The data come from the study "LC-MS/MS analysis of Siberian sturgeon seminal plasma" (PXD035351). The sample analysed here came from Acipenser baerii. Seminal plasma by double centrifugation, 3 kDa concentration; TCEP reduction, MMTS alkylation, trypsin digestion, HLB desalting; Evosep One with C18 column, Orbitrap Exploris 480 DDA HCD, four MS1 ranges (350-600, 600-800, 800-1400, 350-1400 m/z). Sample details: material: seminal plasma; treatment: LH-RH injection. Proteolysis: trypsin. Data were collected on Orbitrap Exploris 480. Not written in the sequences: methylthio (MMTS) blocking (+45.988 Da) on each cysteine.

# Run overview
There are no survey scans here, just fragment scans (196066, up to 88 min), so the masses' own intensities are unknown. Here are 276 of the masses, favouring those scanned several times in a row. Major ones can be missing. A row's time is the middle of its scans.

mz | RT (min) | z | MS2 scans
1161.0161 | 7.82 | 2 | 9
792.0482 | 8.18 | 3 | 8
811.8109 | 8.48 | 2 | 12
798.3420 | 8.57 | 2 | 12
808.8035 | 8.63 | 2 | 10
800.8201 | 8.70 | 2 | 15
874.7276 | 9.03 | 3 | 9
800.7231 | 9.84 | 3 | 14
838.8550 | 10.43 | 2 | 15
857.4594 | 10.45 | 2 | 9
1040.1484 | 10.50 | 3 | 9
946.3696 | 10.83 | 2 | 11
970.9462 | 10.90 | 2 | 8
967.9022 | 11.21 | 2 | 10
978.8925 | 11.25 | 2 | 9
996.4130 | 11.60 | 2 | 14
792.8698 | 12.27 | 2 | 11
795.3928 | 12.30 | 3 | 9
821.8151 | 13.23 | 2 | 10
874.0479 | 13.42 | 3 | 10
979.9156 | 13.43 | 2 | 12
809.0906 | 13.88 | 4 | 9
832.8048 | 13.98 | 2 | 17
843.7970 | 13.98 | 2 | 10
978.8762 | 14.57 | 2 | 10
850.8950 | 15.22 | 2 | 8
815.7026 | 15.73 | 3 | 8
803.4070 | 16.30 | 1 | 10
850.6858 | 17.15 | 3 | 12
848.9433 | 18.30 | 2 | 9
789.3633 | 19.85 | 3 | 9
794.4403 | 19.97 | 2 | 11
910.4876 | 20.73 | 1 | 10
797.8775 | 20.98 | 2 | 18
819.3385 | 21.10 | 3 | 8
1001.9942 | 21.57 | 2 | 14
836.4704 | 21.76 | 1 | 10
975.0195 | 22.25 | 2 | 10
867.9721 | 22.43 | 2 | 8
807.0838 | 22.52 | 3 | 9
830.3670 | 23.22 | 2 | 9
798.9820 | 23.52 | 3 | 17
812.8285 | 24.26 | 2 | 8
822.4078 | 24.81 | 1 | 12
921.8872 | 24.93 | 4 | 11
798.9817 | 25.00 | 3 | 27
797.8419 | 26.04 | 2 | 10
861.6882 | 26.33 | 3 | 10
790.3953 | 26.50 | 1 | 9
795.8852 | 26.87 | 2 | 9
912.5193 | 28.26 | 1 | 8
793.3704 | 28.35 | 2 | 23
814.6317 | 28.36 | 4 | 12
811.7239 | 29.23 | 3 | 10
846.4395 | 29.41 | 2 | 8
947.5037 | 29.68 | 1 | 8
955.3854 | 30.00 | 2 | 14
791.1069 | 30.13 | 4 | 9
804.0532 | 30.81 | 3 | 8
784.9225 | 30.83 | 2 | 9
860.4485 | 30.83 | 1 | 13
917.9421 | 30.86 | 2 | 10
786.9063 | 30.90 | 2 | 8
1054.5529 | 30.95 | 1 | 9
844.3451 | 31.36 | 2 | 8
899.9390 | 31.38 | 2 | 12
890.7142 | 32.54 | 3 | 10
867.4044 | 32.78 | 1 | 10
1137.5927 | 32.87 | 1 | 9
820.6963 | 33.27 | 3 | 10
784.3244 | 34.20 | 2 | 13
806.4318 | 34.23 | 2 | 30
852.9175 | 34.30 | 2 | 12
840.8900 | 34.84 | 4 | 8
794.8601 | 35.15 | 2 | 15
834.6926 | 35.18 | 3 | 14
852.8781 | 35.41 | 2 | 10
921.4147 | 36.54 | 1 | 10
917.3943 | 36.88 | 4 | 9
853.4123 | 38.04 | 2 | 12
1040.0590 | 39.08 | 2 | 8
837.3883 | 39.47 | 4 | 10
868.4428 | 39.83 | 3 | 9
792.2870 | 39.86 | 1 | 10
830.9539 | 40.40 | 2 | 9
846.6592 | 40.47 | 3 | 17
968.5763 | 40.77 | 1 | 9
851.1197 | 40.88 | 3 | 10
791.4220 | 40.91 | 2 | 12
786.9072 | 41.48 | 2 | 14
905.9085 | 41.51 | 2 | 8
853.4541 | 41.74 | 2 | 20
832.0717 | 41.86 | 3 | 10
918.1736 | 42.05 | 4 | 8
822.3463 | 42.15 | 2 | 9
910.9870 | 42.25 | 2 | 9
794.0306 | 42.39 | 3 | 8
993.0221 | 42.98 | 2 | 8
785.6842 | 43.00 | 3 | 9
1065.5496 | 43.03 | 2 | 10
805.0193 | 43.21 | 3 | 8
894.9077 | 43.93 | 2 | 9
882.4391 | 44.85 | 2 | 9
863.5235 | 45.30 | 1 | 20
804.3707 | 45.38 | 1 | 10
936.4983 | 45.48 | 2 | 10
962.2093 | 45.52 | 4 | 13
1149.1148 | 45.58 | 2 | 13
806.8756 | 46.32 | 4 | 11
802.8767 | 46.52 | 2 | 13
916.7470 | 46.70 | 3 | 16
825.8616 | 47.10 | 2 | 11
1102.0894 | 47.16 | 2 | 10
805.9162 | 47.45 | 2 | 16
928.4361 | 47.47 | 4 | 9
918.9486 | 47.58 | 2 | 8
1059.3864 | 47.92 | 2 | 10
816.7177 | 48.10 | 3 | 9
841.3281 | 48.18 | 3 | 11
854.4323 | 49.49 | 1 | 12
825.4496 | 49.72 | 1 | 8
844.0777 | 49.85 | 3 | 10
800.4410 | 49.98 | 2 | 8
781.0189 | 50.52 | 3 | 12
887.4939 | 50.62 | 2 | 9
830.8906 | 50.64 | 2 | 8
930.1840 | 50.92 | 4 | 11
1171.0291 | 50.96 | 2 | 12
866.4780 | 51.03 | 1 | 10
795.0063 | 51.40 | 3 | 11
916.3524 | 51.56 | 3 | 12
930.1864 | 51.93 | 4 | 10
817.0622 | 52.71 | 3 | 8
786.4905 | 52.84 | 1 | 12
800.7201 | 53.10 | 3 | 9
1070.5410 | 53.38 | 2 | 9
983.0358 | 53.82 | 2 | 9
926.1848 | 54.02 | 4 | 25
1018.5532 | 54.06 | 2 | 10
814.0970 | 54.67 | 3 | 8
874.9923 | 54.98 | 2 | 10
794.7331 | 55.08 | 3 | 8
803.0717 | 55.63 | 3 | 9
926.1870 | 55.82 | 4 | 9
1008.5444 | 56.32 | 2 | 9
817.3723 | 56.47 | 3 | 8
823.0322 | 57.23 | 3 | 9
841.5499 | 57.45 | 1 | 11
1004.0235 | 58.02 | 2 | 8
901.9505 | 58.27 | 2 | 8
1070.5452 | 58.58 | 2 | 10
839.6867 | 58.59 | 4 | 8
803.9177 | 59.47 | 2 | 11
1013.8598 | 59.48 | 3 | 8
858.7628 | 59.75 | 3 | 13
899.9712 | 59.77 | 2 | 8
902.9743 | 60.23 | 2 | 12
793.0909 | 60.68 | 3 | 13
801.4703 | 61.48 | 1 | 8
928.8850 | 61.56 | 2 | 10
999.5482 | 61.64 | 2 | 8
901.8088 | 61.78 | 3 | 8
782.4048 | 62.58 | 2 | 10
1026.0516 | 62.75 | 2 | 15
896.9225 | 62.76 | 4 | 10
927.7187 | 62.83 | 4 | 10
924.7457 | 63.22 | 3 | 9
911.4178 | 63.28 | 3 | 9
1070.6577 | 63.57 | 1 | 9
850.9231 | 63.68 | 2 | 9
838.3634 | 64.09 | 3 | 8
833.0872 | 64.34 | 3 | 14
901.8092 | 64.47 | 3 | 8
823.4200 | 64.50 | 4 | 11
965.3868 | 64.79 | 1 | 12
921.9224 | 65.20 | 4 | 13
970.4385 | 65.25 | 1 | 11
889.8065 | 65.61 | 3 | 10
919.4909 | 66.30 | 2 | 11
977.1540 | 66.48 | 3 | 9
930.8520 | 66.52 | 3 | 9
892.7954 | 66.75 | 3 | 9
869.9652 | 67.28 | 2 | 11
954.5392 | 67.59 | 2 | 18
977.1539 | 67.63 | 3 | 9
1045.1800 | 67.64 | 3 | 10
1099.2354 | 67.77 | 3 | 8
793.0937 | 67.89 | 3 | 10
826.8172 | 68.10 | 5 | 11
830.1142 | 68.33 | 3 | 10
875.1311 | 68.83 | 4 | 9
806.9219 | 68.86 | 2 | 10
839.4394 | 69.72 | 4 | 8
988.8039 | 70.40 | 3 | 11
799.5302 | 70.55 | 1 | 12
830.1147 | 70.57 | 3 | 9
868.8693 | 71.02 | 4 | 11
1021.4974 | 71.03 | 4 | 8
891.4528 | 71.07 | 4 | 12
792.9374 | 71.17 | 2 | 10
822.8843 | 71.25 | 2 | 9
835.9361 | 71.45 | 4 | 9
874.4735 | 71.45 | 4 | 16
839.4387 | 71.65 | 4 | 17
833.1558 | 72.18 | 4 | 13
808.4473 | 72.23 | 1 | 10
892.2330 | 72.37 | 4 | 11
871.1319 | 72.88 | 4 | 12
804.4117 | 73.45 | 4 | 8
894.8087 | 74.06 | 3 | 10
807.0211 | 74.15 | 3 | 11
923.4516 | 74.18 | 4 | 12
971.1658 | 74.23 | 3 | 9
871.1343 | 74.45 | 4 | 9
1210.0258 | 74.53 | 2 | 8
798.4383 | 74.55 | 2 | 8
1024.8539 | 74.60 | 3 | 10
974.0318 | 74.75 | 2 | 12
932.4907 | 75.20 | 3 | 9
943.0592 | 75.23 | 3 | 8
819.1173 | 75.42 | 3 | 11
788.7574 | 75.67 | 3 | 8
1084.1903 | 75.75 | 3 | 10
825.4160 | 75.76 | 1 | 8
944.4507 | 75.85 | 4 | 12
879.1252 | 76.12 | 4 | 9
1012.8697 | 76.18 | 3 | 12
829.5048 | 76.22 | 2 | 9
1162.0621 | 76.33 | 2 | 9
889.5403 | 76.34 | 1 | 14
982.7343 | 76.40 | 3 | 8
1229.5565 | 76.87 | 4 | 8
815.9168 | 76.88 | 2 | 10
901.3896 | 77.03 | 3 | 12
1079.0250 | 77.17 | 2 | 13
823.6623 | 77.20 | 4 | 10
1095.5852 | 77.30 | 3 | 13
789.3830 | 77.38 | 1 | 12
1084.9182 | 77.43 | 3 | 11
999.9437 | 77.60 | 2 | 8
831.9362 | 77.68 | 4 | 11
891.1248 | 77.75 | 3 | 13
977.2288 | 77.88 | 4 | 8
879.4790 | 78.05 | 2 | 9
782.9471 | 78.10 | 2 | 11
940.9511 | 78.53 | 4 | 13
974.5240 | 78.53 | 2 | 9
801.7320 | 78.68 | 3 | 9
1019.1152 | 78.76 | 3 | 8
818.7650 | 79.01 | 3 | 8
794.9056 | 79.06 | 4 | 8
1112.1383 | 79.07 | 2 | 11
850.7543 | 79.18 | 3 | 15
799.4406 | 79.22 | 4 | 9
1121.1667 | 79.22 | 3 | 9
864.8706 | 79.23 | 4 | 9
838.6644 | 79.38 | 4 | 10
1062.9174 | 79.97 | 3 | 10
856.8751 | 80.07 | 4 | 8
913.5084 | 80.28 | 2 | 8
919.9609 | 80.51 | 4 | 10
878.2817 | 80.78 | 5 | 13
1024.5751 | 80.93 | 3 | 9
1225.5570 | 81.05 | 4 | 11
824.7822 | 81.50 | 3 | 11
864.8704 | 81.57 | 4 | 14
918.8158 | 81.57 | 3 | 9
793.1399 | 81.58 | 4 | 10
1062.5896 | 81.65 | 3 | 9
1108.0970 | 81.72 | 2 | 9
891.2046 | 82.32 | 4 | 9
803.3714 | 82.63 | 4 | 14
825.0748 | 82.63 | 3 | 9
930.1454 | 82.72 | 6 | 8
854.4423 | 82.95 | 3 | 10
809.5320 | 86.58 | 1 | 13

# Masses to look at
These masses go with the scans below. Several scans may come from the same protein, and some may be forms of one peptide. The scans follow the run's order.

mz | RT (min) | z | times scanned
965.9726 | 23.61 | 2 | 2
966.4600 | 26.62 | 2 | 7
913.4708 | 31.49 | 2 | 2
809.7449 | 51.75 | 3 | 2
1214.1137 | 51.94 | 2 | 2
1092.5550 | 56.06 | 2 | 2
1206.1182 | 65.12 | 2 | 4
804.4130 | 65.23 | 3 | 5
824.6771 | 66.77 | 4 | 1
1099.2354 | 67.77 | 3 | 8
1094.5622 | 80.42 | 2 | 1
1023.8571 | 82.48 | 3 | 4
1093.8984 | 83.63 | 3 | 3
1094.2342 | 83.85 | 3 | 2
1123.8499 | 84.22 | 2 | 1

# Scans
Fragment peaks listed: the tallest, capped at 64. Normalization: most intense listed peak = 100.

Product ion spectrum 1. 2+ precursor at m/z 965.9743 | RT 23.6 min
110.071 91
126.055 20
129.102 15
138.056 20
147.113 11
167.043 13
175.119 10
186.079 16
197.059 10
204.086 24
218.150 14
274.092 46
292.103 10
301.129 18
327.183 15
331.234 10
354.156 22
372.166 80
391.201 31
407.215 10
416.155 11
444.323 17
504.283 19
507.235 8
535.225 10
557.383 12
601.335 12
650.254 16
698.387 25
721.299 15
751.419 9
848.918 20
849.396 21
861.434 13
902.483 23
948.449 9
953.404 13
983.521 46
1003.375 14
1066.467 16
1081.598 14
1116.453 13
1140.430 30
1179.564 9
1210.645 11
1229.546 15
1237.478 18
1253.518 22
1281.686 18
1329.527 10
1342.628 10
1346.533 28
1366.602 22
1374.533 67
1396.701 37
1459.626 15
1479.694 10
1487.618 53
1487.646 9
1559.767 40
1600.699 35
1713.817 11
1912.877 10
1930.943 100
Peptide call: AYHYDAETDNGHLLIAK
Confidence: near certain
Competing matches: none in contention
From: a variant or close relative of Pantetheinase (EOD39_10749, A0A662YUQ4, Acipenser ruthenus)
Fragment assignments: 110.07 imm(H), 129.10 y1-H2O, 147.11 y1, 218.15 y2, 301.13 int(YH), 331.23 y3, 354.16 b3-H2O, 372.17 b3, 416.16 int(HYD), 444.32 y4, 507.24 a4, 535.23 b4, 650.25 b5, 721.30 b6, 848.92 y15++, 1081.60 y10, 1210.65 y11, 1237.48 b11, 1281.69 y12, 1346.53 a12, 1374.53 b12, 1396.70 y13, 1459.63 a13, 1487.62 b13, 1559.77 y14, 1600.70 b14

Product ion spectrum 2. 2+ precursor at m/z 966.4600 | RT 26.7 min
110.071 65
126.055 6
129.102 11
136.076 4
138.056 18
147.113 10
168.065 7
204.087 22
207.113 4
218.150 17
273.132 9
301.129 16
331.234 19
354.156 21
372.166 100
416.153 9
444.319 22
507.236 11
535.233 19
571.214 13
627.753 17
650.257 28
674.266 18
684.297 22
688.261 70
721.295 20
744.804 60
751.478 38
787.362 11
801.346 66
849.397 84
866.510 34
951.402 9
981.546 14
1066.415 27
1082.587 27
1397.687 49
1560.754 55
Compared with scan 1, this peptide measures about 0.97 Da heavier. Shared peaks include that scan's b3, b4, b5, b6, y1, y2, y3 and y4. Moved by the same mass: that scan's y10 to 1082.59, y13 to 1397.69, y14 to 1560.75.
Peptide call: AYHYDAETDN[Deamidated]GHLLIAK
Confidence: near certain
Competing matches: none in contention
From: a variant or close relative of Pantetheinase (EOD39_10749, A0A662YUQ4, Acipenser ruthenus)
Fragment assignments: 110.07 imm(H), 129.10 y1-H2O, 136.08 imm(Y), 147.11 y1, 207.11 a2, 218.15 y2, 301.13 int(YH), 331.23 y3, 354.16 b3-H2O, 372.17 b3, 416.15 int(HYD), 444.32 y4, 507.24 a4, 535.23 b4, 650.26 b5, 688.26 b12++, 721.30 b6, 744.80 b13++, 751.48 y7, 801.35 b14++, 866.51 y8, 981.55 y9, 1066.42 b9, 1082.59 y10, 1397.69 y13, 1560.75 y14

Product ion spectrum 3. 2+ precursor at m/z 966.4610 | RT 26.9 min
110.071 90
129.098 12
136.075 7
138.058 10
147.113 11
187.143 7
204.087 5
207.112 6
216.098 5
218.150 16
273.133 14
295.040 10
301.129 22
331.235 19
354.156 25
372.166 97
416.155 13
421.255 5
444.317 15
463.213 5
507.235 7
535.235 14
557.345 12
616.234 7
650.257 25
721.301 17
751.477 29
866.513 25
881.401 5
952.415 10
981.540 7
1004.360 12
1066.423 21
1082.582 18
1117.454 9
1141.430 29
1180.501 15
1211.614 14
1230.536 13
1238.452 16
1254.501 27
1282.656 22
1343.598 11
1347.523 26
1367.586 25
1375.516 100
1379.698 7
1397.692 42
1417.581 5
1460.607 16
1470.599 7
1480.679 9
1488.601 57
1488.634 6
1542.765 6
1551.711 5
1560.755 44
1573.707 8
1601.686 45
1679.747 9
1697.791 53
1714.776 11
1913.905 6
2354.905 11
The same precursor as scan 2 and at about the same time. Recurring here: that scan's y3, y4, y7, y8, y9, y10, y13 and y14.
Peptide call: AYHYDAETDN[Deamidated]GHLLIAK
Confidence: near certain
Competing matches: none in contention
From: a variant or close relative of Pantetheinase (EOD39_10749, A0A662YUQ4, Acipenser ruthenus)
Fragment assignments: 110.07 imm(H), 136.08 imm(Y), 147.11 y1, 207.11 a2, 218.15 y2, 273.13 int(YH-CO), 301.13 int(YH), 331.24 y3, 354.16 b3-H2O, 372.17 b3, 416.16 int(HYD), 421.26 int(GHLL), 444.32 y4, 507.24 a4, 535.24 b4, 650.26 b5, 721.30 b6, 751.48 y7, 866.51 y8, 981.54 y9, 1066.42 b9, 1082.58 y10, 1211.61 y11, 1238.45 b11, 1282.66 y12, 1347.52 a12, 1375.52 b12, 1379.70 y13-H2O, 1397.69 y13, 1460.61 a13, 1470.60 b13-H2O, 1488.60 b13, 1542.77 y14-H2O, 1560.76 y14, 1601.69 b14, 1697.79 y15, 1714.78 b15

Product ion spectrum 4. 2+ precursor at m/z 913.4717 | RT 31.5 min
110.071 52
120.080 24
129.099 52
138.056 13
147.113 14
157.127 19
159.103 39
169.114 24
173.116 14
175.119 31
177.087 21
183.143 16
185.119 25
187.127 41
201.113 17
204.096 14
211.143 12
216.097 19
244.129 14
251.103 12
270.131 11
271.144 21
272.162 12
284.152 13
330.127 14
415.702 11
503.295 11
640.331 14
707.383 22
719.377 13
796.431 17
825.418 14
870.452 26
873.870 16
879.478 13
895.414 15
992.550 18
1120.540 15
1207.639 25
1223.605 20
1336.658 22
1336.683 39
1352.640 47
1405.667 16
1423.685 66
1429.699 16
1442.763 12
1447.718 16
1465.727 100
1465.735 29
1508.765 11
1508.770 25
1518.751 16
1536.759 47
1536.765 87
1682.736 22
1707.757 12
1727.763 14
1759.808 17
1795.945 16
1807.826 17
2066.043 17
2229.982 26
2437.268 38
Peptide call: LPSVQDRPVSQEEALSA
Confidence: near certain
Competing matches: none in contention
From: Pantetheinase (EOD39_10749, A0A662YUQ4, Acipenser ruthenus)
Fragment assignments: 177.09 y2, 211.14 b2, 272.16 y3-H2O, 330.13 int(EEA), 640.33 b6, 796.43 b7, 825.42 b15++, 992.55 b9, 1207.64 b11, 1336.68 b12, 1429.70 y13, 1447.72 b13-H2O, 1465.73 b13, 1508.77 a14, 1518.75 b14-H2O, 1536.77 b14

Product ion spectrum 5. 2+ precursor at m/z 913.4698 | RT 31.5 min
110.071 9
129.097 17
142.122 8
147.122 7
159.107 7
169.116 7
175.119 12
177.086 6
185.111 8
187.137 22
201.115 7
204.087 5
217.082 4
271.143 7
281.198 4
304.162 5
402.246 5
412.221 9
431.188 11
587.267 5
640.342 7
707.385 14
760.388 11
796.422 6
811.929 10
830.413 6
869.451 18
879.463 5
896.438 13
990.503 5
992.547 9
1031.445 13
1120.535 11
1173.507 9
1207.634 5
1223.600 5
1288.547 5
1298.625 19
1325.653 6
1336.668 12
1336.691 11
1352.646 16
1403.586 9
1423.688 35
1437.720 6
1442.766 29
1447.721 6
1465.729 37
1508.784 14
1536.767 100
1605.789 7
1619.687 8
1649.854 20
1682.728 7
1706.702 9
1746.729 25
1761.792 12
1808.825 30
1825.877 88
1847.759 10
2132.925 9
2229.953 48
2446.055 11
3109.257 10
Same precursor as scan 4 and at about the same time. Recurring here: that scan's b6, b7, b9, b11, b12, b13, b14 and y2.
Peptide call: LPSVQDRPVSQEEALSA
Confidence: near certain
Competing matches: none in contention
From: Pantetheinase (EOD39_10749, A0A662YUQ4, Acipenser ruthenus)
Fragment assignments: 177.09 y2, 412.22 int(PSVQ), 640.34 b6, 760.39 b14-NH3++, 796.42 b7, 992.55 b9, 1207.63 b11, 1336.69 b12, 1447.72 b13-H2O, 1465.73 b13, 1536.77 b14, 1649.85 b15

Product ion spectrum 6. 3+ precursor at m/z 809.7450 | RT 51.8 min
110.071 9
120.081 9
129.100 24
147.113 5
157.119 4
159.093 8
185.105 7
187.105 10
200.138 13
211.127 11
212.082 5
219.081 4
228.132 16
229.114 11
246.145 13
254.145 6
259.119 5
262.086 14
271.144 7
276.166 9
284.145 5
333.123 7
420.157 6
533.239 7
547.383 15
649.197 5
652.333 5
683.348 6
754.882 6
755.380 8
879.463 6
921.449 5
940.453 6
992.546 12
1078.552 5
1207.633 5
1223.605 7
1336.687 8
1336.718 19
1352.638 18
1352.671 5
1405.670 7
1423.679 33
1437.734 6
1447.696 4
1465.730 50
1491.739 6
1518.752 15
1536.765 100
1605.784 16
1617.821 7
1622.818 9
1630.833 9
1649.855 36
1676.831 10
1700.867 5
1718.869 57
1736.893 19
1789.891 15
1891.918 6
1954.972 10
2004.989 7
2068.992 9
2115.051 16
Relative to scan 4, this peptide measures about 601.28 Da heavier. The peaks in common include scan 4's b9, b11, b12, b13 and b14.
Peptide call: LPSVQDRPVSQEEALSAM[Oxidation]NLNL
Confidence: very likely
Competing matches: none in contention
From: Pantetheinase (EOD39_10749, A0A662YUQ4, Acipenser ruthenus)
Fragment assignments: 219.08 int(AM[Oxidation]), 229.11 y2-NH3, 246.15 y2, 262.09 int(M[Oxidation]N), 333.12 int(AM[Oxidation]N), 420.16 int(SAM[Oxidation]N), 683.35 int(PSVQDR), 992.55 b9, 1207.63 b11, 1336.69 b12, 1437.73 a13, 1447.70 b13-H2O, 1465.73 b13, 1518.75 b14-H2O, 1536.77 b14, 1649.86 b15, 1718.87 b16-H2O, 1736.89 b16, 1789.89 b17-H2O, 1954.97 b18, 2004.99 b19-CH4SO, 2068.99 b19

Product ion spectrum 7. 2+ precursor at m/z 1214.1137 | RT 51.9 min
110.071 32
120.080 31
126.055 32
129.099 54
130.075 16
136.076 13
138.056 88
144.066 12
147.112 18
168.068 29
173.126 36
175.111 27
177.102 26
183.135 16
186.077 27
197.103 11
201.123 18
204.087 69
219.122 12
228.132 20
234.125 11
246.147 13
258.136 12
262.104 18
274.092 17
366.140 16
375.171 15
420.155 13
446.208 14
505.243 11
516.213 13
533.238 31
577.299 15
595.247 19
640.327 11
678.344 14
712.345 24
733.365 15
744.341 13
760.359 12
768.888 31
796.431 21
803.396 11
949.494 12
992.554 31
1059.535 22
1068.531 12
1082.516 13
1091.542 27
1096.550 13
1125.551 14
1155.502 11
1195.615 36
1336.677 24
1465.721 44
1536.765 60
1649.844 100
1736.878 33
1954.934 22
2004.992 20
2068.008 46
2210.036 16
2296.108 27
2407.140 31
Same neutral mass as scan 6, at another charge and at about the same time. Recurring here: that scan's b9, b12, b13, b14, b15, b16, b18 and y2.
Peptide call: LPSVQDRPVSQEEALSAM[Oxidation]NLNL
Confidence: near certain
Competing matches: none in contention
From: Pantetheinase (EOD39_10749, A0A662YUQ4, Acipenser ruthenus)
Fragment assignments: 228.13 y2-H2O, 246.15 y2, 375.17 int(M[Oxidation]NL), 420.16 int(SAM[Oxidation]N), 446.21 int(AM[Oxidation]NL), 640.33 b6, 733.37 b13++, 760.36 y7-H2O, 768.89 b14++, 796.43 b7, 992.55 b9, 1091.54 y10, 1336.68 b12, 1465.72 b13, 1536.77 b14, 1649.84 b15, 1736.88 b16, 1954.93 b18, 2004.99 b19-CH4SO, 2296.11 b21

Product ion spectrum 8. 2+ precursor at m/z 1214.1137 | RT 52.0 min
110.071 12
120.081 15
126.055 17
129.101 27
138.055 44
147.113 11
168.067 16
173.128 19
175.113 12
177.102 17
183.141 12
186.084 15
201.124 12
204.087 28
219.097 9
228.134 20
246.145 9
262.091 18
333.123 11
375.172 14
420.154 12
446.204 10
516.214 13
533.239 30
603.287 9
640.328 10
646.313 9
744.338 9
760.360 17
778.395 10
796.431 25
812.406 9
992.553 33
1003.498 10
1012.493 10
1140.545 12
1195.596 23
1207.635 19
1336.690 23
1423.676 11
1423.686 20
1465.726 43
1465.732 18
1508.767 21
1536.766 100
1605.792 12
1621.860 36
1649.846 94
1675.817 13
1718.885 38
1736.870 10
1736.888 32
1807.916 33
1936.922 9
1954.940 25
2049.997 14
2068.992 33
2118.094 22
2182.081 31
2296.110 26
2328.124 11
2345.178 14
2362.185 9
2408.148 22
The same precursor as scan 7 and at about the same time. Recurring here: that scan's b12, b13, b14, b15, b16, b18, b21 and y2.
Peptide call: LPSVQDRPVSQEEALSAM[Oxidation]NLNL
Confidence: near certain
Competing matches: none in contention
From: Pantetheinase (EOD39_10749, A0A662YUQ4, Acipenser ruthenus)
Fragment assignments: 173.13 int(LS-CO), 201.12 int(LS), 228.13 y2-H2O, 246.15 y2, 333.12 int(AM[Oxidation]N), 375.17 int(M[Oxidation]NL), 420.15 int(SAM[Oxidation]N), 446.20 int(AM[Oxidation]NL), 603.29 y5-NH3, 640.33 b6, 760.36 y7-H2O, 796.43 b7, 992.55 b9, 1207.64 b11, 1336.69 b12, 1465.73 b13, 1508.77 a14, 1536.77 b14, 1621.86 a15, 1649.85 b15, 1718.89 b16-H2O, 1736.89 b16, 1807.92 b17, 1936.92 b18-H2O, 1954.94 b18, 2068.99 b19, 2182.08 b20, 2296.11 b21

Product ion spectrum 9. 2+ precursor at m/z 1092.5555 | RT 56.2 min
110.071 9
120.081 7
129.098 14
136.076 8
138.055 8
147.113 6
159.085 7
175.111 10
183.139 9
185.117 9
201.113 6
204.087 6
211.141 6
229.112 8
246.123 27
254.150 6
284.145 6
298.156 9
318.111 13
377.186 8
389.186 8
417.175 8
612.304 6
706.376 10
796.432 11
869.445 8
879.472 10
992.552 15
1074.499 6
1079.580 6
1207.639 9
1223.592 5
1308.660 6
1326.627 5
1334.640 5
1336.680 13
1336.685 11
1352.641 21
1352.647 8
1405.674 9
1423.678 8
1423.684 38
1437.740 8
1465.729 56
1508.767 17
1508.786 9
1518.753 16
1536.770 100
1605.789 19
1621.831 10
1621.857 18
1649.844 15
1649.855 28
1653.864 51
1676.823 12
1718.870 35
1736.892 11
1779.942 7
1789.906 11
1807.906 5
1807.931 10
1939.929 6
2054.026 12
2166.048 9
Compared with scan 4, the neutral mass is about 358.17 Da heavier. Recurring here: scan 4's b2, b7, b9, b11, b12, b13 and b14.
Peptide call: LPSVQDRPVSQEEALSAMNL
Confidence: near certain
Competing matches: none in contention
From: Pantetheinase (EOD39_10749, A0A662YUQ4, Acipenser ruthenus)
Fragment assignments: 211.14 b2, 377.19 y3, 796.43 b7, 992.55 b9, 1079.58 b10, 1207.64 b11, 1336.69 b12, 1437.74 a13, 1465.73 b13, 1508.77 a14, 1518.75 b14-H2O, 1536.77 b14, 1621.86 a15, 1649.86 b15, 1718.87 b16-H2O, 1736.89 b16, 1789.91 b17-H2O, 1807.91 b17

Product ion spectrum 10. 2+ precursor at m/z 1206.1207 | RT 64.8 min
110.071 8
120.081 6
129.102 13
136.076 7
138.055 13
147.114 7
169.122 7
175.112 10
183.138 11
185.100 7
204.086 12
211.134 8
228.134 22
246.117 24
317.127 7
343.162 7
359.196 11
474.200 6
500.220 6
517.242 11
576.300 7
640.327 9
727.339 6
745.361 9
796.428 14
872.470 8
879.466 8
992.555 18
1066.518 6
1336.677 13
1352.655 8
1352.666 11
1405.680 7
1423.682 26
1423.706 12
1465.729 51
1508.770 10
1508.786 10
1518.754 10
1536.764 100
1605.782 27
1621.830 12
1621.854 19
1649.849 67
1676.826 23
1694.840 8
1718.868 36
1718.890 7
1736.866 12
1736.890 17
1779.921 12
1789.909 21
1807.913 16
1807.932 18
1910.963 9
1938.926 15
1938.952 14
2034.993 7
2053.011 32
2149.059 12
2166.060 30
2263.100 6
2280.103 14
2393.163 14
Relative to scan 7, this peptide measures about 15.99 Da lighter. The peaks in common include that scan's b6, b7, b9, b12, b13, b14, b15 and b16. Shifted by that mass: that scan's b18 to 1938.95, b21 to 2280.10.
Peptide call: LPSVQDRPVSQEEALSAMNLNL
Confidence: near certain
Competing matches: none in contention
From: Pantetheinase (EOD39_10749, A0A662YUQ4, Acipenser ruthenus)
Fragment assignments: 228.13 y2-H2O, 317.13 int(AMN), 343.16 int(VQD), 640.33 b6, 745.36 y7-NH3, 796.43 b7, 992.56 b9, 1336.68 b12, 1465.73 b13, 1508.77 a14, 1518.75 y14, 1536.76 b14, 1621.85 a15, 1649.85 b15, 1718.87 b16-H2O, 1736.89 b16, 1779.92 a17, 1789.91 b17-H2O, 1807.91 b17, 1910.96 a18, 1938.95 b18, 2034.99 b19-H2O, 2053.01 b19, 2149.06 b20-NH3, 2166.06 b20, 2263.10 b21-NH3, 2280.10 b21

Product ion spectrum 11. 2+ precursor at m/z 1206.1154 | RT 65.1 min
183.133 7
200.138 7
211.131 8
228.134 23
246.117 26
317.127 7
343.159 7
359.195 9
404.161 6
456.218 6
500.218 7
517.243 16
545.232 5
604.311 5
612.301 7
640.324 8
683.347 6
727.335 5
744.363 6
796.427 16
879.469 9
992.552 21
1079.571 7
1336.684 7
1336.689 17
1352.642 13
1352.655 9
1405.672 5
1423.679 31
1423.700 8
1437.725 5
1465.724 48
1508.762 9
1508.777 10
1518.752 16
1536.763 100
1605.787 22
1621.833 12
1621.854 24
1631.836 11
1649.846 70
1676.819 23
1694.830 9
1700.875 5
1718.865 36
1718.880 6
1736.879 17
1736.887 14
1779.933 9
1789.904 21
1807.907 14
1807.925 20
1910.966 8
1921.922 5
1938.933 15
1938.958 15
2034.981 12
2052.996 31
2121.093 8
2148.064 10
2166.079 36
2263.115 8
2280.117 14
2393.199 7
The same precursor as scan 10 and at about the same time. The peaks in common include that scan's b15, b16, b17, b18, b19, b20, b21 and y14.
Peptide call: LPSVQDRPVSQEEALSAMNLNL
Confidence: near certain
Competing matches: none in contention
From: Pantetheinase (EOD39_10749, A0A662YUQ4, Acipenser ruthenus)
Fragment assignments: 228.13 y2-H2O, 317.13 int(AMN), 343.16 int(VQD), 404.16 int(SAMN), 604.31 y5, 640.32 b6, 683.35 int(PSVQDR), 744.36 y7-H2O, 796.43 b7, 992.55 b9, 1336.68 b12, 1437.73 a13, 1465.72 b13, 1508.76 a14, 1518.75 y14, 1536.76 b14, 1621.85 a15, 1631.84 b15-H2O, 1649.85 b15, 1718.87 b16-H2O, 1736.88 b16, 1789.90 b17-H2O, 1807.93 b17, 1910.97 a18, 1921.92 b18-NH3, 1938.96 b18, 2034.98 b19-H2O, 2053.00 b19, 2148.06 b20-H2O, 2166.08 b20, 2263.12 b21-NH3, 2280.12 b21

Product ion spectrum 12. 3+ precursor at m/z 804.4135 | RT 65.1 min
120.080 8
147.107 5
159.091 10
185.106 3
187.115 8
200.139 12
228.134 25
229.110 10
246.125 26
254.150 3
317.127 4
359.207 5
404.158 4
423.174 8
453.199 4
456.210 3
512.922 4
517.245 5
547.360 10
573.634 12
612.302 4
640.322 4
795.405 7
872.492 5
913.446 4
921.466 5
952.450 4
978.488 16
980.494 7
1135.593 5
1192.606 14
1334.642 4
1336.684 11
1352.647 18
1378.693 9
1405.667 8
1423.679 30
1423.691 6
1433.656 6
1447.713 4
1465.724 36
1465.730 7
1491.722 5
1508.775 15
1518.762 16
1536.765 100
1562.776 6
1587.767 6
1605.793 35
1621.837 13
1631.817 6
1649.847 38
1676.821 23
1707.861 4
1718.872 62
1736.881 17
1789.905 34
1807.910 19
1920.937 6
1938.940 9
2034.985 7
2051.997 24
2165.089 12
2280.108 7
Same neutral mass as scan 11, in a different charge state and at about the same time. Shared peaks include that scan's b13, b14, b15, b16, b17, b18, b21 and y14.
Peptide call: LPSVQDRPVSQEEALSAMNLNL
Confidence: very likely
Competing matches: none in contention
From: Pantetheinase (EOD39_10749, A0A662YUQ4, Acipenser ruthenus)
Fragment assignments: 228.13 y2-H2O, 317.13 int(AMN), 404.16 int(SAMN), 640.32 b6, 1336.68 b12, 1447.71 b13-H2O, 1465.73 b13, 1508.78 a14, 1518.76 y14, 1536.77 b14, 1631.82 b15-H2O, 1649.85 b15, 1718.87 b16-H2O, 1736.88 b16, 1789.91 b17-H2O, 1807.91 b17, 1920.94 b18-H2O, 1938.94 b18, 2034.99 b19-H2O, 2280.11 b21

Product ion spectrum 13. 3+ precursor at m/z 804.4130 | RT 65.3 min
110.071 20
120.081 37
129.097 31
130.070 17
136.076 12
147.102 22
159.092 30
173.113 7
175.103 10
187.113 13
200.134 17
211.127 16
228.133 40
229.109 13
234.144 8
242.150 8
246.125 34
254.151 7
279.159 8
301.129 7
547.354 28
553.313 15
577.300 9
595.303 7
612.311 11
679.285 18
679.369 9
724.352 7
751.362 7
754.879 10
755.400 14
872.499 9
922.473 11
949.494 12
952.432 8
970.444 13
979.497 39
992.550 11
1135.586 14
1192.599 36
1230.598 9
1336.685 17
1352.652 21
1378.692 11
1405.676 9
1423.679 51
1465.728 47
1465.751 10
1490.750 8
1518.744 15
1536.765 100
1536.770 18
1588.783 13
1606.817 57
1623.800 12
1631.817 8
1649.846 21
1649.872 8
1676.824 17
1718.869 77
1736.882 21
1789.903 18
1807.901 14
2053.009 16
Same neutral mass as scan 11, in a different charge state and at about the same time. Shared peaks include that scan's b9, b12, b13, b14, b15, b16, b19 and y14.
Peptide call: LPSVQDRPVSQEEALSAMNLNL
Confidence: very likely
Competing matches: none in contention
From: Pantetheinase (EOD39_10749, A0A662YUQ4, Acipenser ruthenus)
Fragment assignments: 228.13 y2-H2O, 992.55 b9, 1336.69 b12, 1465.73 b13, 1518.74 y14, 1536.77 b14, 1649.85 b15, 1718.87 b16-H2O, 1736.88 b16, 1789.90 b17-H2O, 2053.01 b19

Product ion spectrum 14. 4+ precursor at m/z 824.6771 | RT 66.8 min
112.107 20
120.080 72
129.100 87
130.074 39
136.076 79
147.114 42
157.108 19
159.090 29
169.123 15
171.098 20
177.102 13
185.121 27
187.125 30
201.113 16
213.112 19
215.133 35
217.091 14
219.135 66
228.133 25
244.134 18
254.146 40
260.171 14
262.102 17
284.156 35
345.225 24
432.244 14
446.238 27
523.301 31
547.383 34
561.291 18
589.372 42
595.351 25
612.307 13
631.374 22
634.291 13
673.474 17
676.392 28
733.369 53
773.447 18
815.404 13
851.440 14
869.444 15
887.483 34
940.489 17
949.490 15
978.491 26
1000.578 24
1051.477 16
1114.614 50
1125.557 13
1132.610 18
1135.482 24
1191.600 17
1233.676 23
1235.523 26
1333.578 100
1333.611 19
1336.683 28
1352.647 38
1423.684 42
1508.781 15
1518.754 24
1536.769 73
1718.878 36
Relative to scan 6, the neutral mass is about 868.47 Da heavier. Recurring here: that scan's b12 and b14. Moved by the same mass: scan 6's y2 to 1114.61 (y10 here).
Peptide call: LPSVQDRPVSQEEALSAM[Oxidation]NLNLNVLEDAVK
Confidence: very likely
Competing matches: none in contention
From: Pantetheinase (EOD39_10749, A0A662YUQ4, Acipenser ruthenus)
Fragment assignments: 147.11 y1, 432.24 y4, 561.29 y5, 733.37 b13++, 773.45 y7, 815.40 y15-NH3++, 887.48 y8, 1000.58 y9, 1114.61 y10, 1336.68 b12, 1508.78 a14, 1518.75 b14-H2O, 1536.77 b14, 1718.88 b16-H2O

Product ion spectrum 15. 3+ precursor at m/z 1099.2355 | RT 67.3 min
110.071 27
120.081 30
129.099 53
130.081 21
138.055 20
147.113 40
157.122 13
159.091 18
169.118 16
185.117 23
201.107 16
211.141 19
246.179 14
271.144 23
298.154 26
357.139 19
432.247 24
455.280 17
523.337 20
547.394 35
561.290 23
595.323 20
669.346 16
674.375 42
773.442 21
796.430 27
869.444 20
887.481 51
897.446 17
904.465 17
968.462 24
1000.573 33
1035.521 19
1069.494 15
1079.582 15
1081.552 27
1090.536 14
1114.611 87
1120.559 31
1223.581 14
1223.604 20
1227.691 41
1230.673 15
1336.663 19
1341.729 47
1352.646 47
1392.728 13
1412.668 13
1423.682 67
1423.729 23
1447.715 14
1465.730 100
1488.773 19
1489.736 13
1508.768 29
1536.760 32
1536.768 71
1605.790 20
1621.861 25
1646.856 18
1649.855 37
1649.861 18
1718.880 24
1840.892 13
Same neutral mass as scan 14, at another charge. Recurring here: that scan's b14, y1, y4, y5, y7, y8, y9 and y10.
Peptide call: LPSVQDRPVSQEEALSAM[Oxidation]NLNLNVLEDAVK
Confidence: near certain
Competing matches: none in contention
From: Pantetheinase (EOD39_10749, A0A662YUQ4, Acipenser ruthenus)
Fragment assignments: 147.11 y1, 211.14 b2, 246.18 y2, 432.25 y4, 561.29 y5, 595.32 b11-H2O++, 674.38 y6, 773.44 y7, 796.43 b7, 887.48 y8, 904.47 b17++, 1000.57 y9, 1079.58 b10, 1114.61 y10, 1227.69 y11, 1336.66 b12, 1341.73 y12, 1423.73 b26-H2O++, 1447.72 b13-H2O, 1465.73 b13, 1488.77 y13, 1508.77 a14, 1536.77 b14, 1621.86 a15, 1646.86 y15, 1649.86 b15, 1718.88 b16-H2O

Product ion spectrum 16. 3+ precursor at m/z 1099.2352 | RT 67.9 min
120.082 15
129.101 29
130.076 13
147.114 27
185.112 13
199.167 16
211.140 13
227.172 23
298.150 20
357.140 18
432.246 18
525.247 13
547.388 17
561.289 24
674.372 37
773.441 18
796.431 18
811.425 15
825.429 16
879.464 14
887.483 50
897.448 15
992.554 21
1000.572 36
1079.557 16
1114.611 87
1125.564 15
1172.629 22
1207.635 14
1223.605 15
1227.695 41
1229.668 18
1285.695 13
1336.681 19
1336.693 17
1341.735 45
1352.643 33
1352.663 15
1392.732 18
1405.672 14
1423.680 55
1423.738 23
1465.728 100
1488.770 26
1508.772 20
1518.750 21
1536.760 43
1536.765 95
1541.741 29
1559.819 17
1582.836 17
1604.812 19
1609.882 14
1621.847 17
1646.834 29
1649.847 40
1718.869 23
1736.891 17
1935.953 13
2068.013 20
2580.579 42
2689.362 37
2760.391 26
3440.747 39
Same precursor as scan 15. The peaks in common include scan 15's y7, y8, y9, y10, y11, y12, y13 and y15.
Peptide call: LPSVQDRPVSQEEALSAM[Oxidation]NLNLNVLEDAVK
Confidence: near certain
Competing matches: none in contention
From: Pantetheinase (EOD39_10749, A0A662YUQ4, Acipenser ruthenus)
Fragment assignments: 129.10 y1-H2O, 147.11 y1, 432.25 y4, 561.29 y5, 674.37 y6, 773.44 y7, 796.43 b7, 825.43 b15++, 887.48 y8, 992.55 b9, 1000.57 y9, 1114.61 y10, 1207.64 b11, 1227.70 y11, 1336.68 b12, 1341.74 y12, 1465.73 b13, 1488.77 y13, 1508.77 a14, 1518.75 b14-H2O, 1536.77 b14, 1559.82 y14, 1582.84 y15-CH4SO, 1621.85 a15, 1646.83 y15, 1649.85 b15, 1718.87 b16-H2O, 1736.89 b16

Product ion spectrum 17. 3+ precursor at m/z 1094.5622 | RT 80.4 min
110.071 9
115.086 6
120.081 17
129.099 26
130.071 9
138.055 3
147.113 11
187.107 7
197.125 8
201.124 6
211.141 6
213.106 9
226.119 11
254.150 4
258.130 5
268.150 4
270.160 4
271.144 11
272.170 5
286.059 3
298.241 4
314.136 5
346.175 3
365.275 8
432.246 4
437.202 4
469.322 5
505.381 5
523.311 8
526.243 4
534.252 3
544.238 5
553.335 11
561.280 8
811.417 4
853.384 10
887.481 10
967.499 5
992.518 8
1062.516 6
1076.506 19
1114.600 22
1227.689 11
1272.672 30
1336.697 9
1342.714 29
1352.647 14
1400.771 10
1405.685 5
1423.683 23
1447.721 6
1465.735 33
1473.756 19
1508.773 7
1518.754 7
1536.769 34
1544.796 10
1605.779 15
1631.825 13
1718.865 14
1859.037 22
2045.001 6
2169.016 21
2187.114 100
Peptide call: LPSVQDRPVSQEEALSAMN[Deamidated]LNLNVLEDAVK isolated at M+1
Confidence: very likely
Competing matches: none in contention
From: Pantetheinase (EOD39_10749, A0A662YUQ4, Acipenser ruthenus)
Fragment assignments: 147.11 y1, 211.14 b2, 432.25 y4, 561.28 y5, 887.48 y8, 1114.60 y10, 1227.69 y11, 1336.70 b12, 1342.71 y12, 1447.72 b13-H2O, 1465.74 b13, 1473.76 y13, 1508.77 a14, 1518.75 b14-H2O, 1536.77 b14, 1544.80 y14, 1631.83 y15, 1718.87 b16-H2O

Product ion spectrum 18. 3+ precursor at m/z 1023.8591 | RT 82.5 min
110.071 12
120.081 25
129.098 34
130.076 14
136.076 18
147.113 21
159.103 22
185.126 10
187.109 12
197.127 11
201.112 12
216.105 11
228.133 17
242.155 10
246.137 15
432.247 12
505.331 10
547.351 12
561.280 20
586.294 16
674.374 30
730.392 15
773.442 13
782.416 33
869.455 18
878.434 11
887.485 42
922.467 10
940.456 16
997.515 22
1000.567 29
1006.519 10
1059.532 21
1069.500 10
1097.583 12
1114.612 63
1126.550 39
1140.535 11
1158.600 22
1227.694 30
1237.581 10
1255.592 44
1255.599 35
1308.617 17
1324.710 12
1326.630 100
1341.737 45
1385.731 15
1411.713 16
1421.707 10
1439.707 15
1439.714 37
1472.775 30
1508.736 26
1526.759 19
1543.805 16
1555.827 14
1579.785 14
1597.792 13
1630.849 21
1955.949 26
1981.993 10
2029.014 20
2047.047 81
Relative to scan 14, the neutral mass is about 226.12 Da lighter. The peaks in common include scan 14's y1, y4, y7, y8, y9 and y10.
Peptide call: SVQDRPVSQEEALSAMNLNLNVLEDAVK
Confidence: near certain
Competing matches: none in contention
From: Pantetheinase (EOD39_10749, A0A662YUQ4, Acipenser ruthenus)
Fragment assignments: 147.11 y1, 187.11 b2, 197.13 int(PV), 228.13 int(VQ), 432.25 y4, 586.29 b5, 674.37 y6, 773.44 y7, 782.42 b7, 869.46 b8, 887.49 y8, 997.52 b9, 1000.57 y9, 1097.58 y10-NH3, 1114.61 y10, 1126.55 b10, 1227.69 y11, 1237.58 b11-H2O, 1255.59 b11, 1308.62 b12-H2O, 1324.71 y12-NH3, 1326.63 b12, 1341.74 y12, 1411.71 a13, 1421.71 b13-H2O, 1439.71 b13, 1472.78 y13, 1508.74 b14-H2O, 1526.76 b14, 1543.81 y14, 1579.79 b15-H2O, 1597.79 b15, 1630.85 y15, 1955.95 b18

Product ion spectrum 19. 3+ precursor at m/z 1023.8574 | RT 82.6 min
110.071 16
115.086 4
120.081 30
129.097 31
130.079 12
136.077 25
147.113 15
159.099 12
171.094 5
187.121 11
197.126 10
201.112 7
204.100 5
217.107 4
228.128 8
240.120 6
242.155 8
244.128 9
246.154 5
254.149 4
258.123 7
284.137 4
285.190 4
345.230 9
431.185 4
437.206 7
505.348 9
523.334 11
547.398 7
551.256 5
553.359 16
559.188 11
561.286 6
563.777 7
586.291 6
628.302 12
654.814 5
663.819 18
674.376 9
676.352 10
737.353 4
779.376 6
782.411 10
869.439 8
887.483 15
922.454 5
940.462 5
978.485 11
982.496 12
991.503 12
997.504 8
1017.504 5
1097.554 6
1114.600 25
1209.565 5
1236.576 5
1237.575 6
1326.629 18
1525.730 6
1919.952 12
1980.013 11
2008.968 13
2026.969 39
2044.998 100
Same precursor as scan 18 and at about the same time. The peaks in common include scan 18's b7, b8, b9, b12, y1, y6, y8 and y10.
Peptide call: SVQDRPVSQEEALSAMNLNLNVLEDAVK
Confidence: very likely
Competing matches: none in contention
From: Pantetheinase (EOD39_10749, A0A662YUQ4, Acipenser ruthenus)
Fragment assignments: 147.11 y1, 561.29 y5, 563.78 b10++, 586.29 b5, 628.30 b11++, 654.81 b12-H2O++, 663.82 b12++, 674.38 y6, 782.41 b7, 869.44 b8, 887.48 y8, 978.49 b18++, 997.50 b9, 1114.60 y10, 1237.58 b11-H2O, 1326.63 b12

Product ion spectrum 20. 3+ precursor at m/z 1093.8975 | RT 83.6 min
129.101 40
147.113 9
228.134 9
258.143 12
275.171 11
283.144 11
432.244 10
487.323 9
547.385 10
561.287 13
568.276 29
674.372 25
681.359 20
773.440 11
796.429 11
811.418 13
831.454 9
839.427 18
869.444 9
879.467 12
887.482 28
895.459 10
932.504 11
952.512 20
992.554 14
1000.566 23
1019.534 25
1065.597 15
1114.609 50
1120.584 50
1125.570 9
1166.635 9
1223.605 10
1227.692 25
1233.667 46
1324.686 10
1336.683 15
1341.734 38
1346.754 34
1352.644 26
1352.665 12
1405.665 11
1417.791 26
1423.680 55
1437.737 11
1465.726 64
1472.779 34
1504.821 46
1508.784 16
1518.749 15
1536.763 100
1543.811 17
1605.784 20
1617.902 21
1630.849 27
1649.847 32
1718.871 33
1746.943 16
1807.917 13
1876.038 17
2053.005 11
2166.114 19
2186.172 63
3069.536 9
Compared with scan 14, the neutral mass is about 16.01 Da lighter. The peaks in common include scan 14's b14, y1, y4, y5, y7, y8, y9 and y10.
Peptide call: LPSVQDRPVSQEEALSAMNLNLNVLEDAVK
Confidence: near certain
Competing matches: none in contention
From: Pantetheinase (EOD39_10749, A0A662YUQ4, Acipenser ruthenus)
Fragment assignments: 129.10 y1-H2O, 147.11 y1, 228.13 int(VQ), 432.24 y4, 561.29 y5, 674.37 y6, 773.44 y7, 796.43 b7, 887.48 y8, 895.46 b17-H2O++, 992.55 b9, 1000.57 y9, 1114.61 y10, 1227.69 y11, 1336.68 b12, 1341.73 y12, 1437.74 a13, 1465.73 b13, 1472.78 y13, 1518.75 b14-H2O, 1536.76 b14, 1543.81 y14, 1630.85 y15, 1649.85 b15, 1718.87 b16-H2O, 1807.92 b17, 2053.01 b19, 3069.54 y28

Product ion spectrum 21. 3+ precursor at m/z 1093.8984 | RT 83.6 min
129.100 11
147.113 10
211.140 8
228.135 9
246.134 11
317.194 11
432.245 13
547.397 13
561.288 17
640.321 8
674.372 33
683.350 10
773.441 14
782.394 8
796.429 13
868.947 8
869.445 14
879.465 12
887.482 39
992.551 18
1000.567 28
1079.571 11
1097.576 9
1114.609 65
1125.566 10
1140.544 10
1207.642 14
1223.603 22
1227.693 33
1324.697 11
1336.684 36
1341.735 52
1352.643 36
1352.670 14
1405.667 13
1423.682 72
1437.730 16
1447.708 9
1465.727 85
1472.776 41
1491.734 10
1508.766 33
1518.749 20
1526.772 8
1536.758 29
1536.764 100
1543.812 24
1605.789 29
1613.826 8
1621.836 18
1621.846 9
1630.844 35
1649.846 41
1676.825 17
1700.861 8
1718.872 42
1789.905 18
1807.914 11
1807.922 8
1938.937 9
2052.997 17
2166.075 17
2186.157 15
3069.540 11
The same precursor as scan 20 and at about the same time. The peaks in common include that scan's y9, y10, y11, y12, y13, y14, y15 and y28.
Peptide call: LPSVQDRPVSQEEALSAMNLNLNVLEDAVK
Confidence: near certain
Competing matches: none in contention
From: Pantetheinase (EOD39_10749, A0A662YUQ4, Acipenser ruthenus)
Fragment assignments: 147.11 y1, 228.14 int(VQ), 432.25 y4, 561.29 y5, 674.37 y6, 683.35 int(PSVQDR), 773.44 y7, 796.43 b7, 868.95 b16++, 869.45 b16++ M+1, 887.48 y8, 992.55 b9, 1000.57 y9, 1097.58 y10-NH3, 1114.61 y10, 1207.64 b11, 1227.69 y11, 1324.70 y12-NH3, 1336.68 b12, 1341.74 y12, 1437.73 a13, 1447.71 b13-H2O, 1465.73 b13, 1472.78 y13, 1508.77 b28-H2O++, 1518.75 b14-H2O, 1536.76 b14, 1543.81 y14, 1613.83 y15-NH3, 1621.85 a15, 1630.84 y15, 1649.85 b15, 1718.87 b16-H2O, 1789.91 b17-H2O, 1807.92 b17, 2053.00 b19, 2166.08 b20, 3069.54 y28

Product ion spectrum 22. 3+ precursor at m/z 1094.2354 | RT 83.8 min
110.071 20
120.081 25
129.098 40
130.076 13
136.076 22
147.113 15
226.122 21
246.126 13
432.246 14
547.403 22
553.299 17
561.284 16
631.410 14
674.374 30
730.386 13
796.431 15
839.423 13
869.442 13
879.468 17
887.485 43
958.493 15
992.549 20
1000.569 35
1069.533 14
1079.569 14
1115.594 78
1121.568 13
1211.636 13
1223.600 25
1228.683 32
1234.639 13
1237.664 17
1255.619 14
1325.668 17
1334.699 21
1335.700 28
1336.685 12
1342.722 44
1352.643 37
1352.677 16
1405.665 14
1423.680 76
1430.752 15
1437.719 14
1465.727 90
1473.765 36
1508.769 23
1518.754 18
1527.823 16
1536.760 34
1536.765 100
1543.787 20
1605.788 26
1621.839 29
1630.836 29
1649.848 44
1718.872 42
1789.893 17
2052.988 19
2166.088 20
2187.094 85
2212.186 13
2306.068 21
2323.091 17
Relative to scan 21, this peptide measures about 1.01 Da heavier. The peaks in common include scan 21's b19, b20, y1, y4, y5, y6, y8 and y9. Shifted by that mass: scan 21's y11 to 1228.68, y12 to 1342.72, y13 to 1473.77.
Peptide call: LPSVQDRPVSQEEALSAMNLN[Deamidated]LNVLEDAVK
Confidence: near certain
Competing matches: none in contention
From: Pantetheinase (EOD39_10749, A0A662YUQ4, Acipenser ruthenus)
Fragment assignments: 147.11 y1, 432.25 y4, 561.28 y5, 674.37 y6, 796.43 b7, 887.49 y8, 992.55 b9, 1000.57 y9, 1079.57 b10, 1115.59 y10, 1211.64 y11-NH3, 1228.68 y11, 1336.69 b12, 1342.72 y12, 1465.73 b13, 1473.77 y13, 1508.77 a14, 1518.75 b14-H2O, 1536.77 b14, 1649.85 b15, 1718.87 b16-H2O, 1789.89 b17-H2O, 2052.99 b19, 2166.09 b20

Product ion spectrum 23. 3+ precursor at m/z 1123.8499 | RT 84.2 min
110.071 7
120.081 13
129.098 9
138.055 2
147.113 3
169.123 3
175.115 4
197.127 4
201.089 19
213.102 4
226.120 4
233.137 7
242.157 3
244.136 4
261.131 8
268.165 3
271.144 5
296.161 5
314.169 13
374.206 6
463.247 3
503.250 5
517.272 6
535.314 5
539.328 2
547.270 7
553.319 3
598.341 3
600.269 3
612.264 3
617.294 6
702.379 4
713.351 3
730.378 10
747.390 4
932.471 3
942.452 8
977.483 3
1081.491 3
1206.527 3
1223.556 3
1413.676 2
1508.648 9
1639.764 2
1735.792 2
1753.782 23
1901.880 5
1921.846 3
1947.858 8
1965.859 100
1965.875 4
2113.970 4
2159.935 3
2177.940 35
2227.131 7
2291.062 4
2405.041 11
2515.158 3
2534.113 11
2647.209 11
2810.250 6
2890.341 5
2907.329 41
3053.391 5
Peptide call: DTIFPYLENIPDPN[Deamidated]INWTPCTEPDRFGR isolated at M+2
Confidence: long shot
Competing matches: DTIFPYLENIPDPNIN[Deamidated]WTPCTEPDRFGR isolated at M+2 (long shot); DTIFPYLENIPDPNINWTPCTEPDRFGR isolated at M+3 (long shot)
The extra dalton could be deamidation or an isotope peak.
From: a variant or close relative of Pantetheinase (EOD39_10749, A0A662YUQ4, Acipenser ruthenus), if the peptide is right
Fragment assignments for the leading candidate: 120.08 imm(F), 268.17 y4++, 374.21 y6++, 535.31 y4, 612.26 y10++, 730.38 y6-NH3, 747.39 y6, 977.48 y8, 1081.49 y18++, 1206.53 y10-NH3, 1223.56 y10

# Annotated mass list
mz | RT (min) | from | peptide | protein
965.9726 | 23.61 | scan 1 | AYHYDAETDNGHLLIAK | a variant or close relative of Pantetheinase (A0A662YUQ4)
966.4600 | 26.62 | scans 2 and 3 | AYHYDAETDN[Deamidated]GHLLIAK | a variant or close relative of Pantetheinase (A0A662YUQ4)
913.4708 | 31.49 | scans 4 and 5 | LPSVQDRPVSQEEALSA | Pantetheinase (A0A662YUQ4)
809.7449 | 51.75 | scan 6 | LPSVQDRPVSQEEALSAM[Oxidation]NLNL | Pantetheinase (A0A662YUQ4)
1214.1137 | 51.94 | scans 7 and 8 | LPSVQDRPVSQEEALSAM[Oxidation]NLNL | Pantetheinase (A0A662YUQ4)
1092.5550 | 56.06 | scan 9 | LPSVQDRPVSQEEALSAMNL | Pantetheinase (A0A662YUQ4)
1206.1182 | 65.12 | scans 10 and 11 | LPSVQDRPVSQEEALSAMNLNL | Pantetheinase (A0A662YUQ4)
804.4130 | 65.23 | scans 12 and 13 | LPSVQDRPVSQEEALSAMNLNL | Pantetheinase (A0A662YUQ4)
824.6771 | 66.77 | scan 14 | LPSVQDRPVSQEEALSAM[Oxidation]NLNLNVLEDAVK | Pantetheinase (A0A662YUQ4)
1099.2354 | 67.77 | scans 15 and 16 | LPSVQDRPVSQEEALSAM[Oxidation]NLNLNVLEDAVK | Pantetheinase (A0A662YUQ4)
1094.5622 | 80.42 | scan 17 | LPSVQDRPVSQEEALSAMN[Deamidated]LNLNVLEDAVK isolated at M+1 | Pantetheinase (A0A662YUQ4)
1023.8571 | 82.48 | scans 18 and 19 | SVQDRPVSQEEALSAMNLNLNVLEDAVK | Pantetheinase (A0A662YUQ4)
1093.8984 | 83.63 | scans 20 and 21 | LPSVQDRPVSQEEALSAMNLNLNVLEDAVK | Pantetheinase (A0A662YUQ4)
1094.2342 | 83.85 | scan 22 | LPSVQDRPVSQEEALSAMNLN[Deamidated]LNVLEDAVK | Pantetheinase (A0A662YUQ4)
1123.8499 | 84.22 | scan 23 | DTIFPYLENIPDPN[Deamidated]INWTPCTEPDRFGR isolated at M+2 (only a guess) | a variant or close relative of Pantetheinase (A0A662YUQ4), if the peptide is right

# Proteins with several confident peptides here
- Scans 1, 2, 3, 4, 5, 6, 7, 8, 9, 10, 11, 12, 13, 14, 15, 16, 17, 18, 19, 20, 21 and 22: 6 peptides of Pantetheinase (EOD39_10749, A0A662YUQ4, Acipenser ruthenus) or of its close relatives. Scan 23 may belong here too.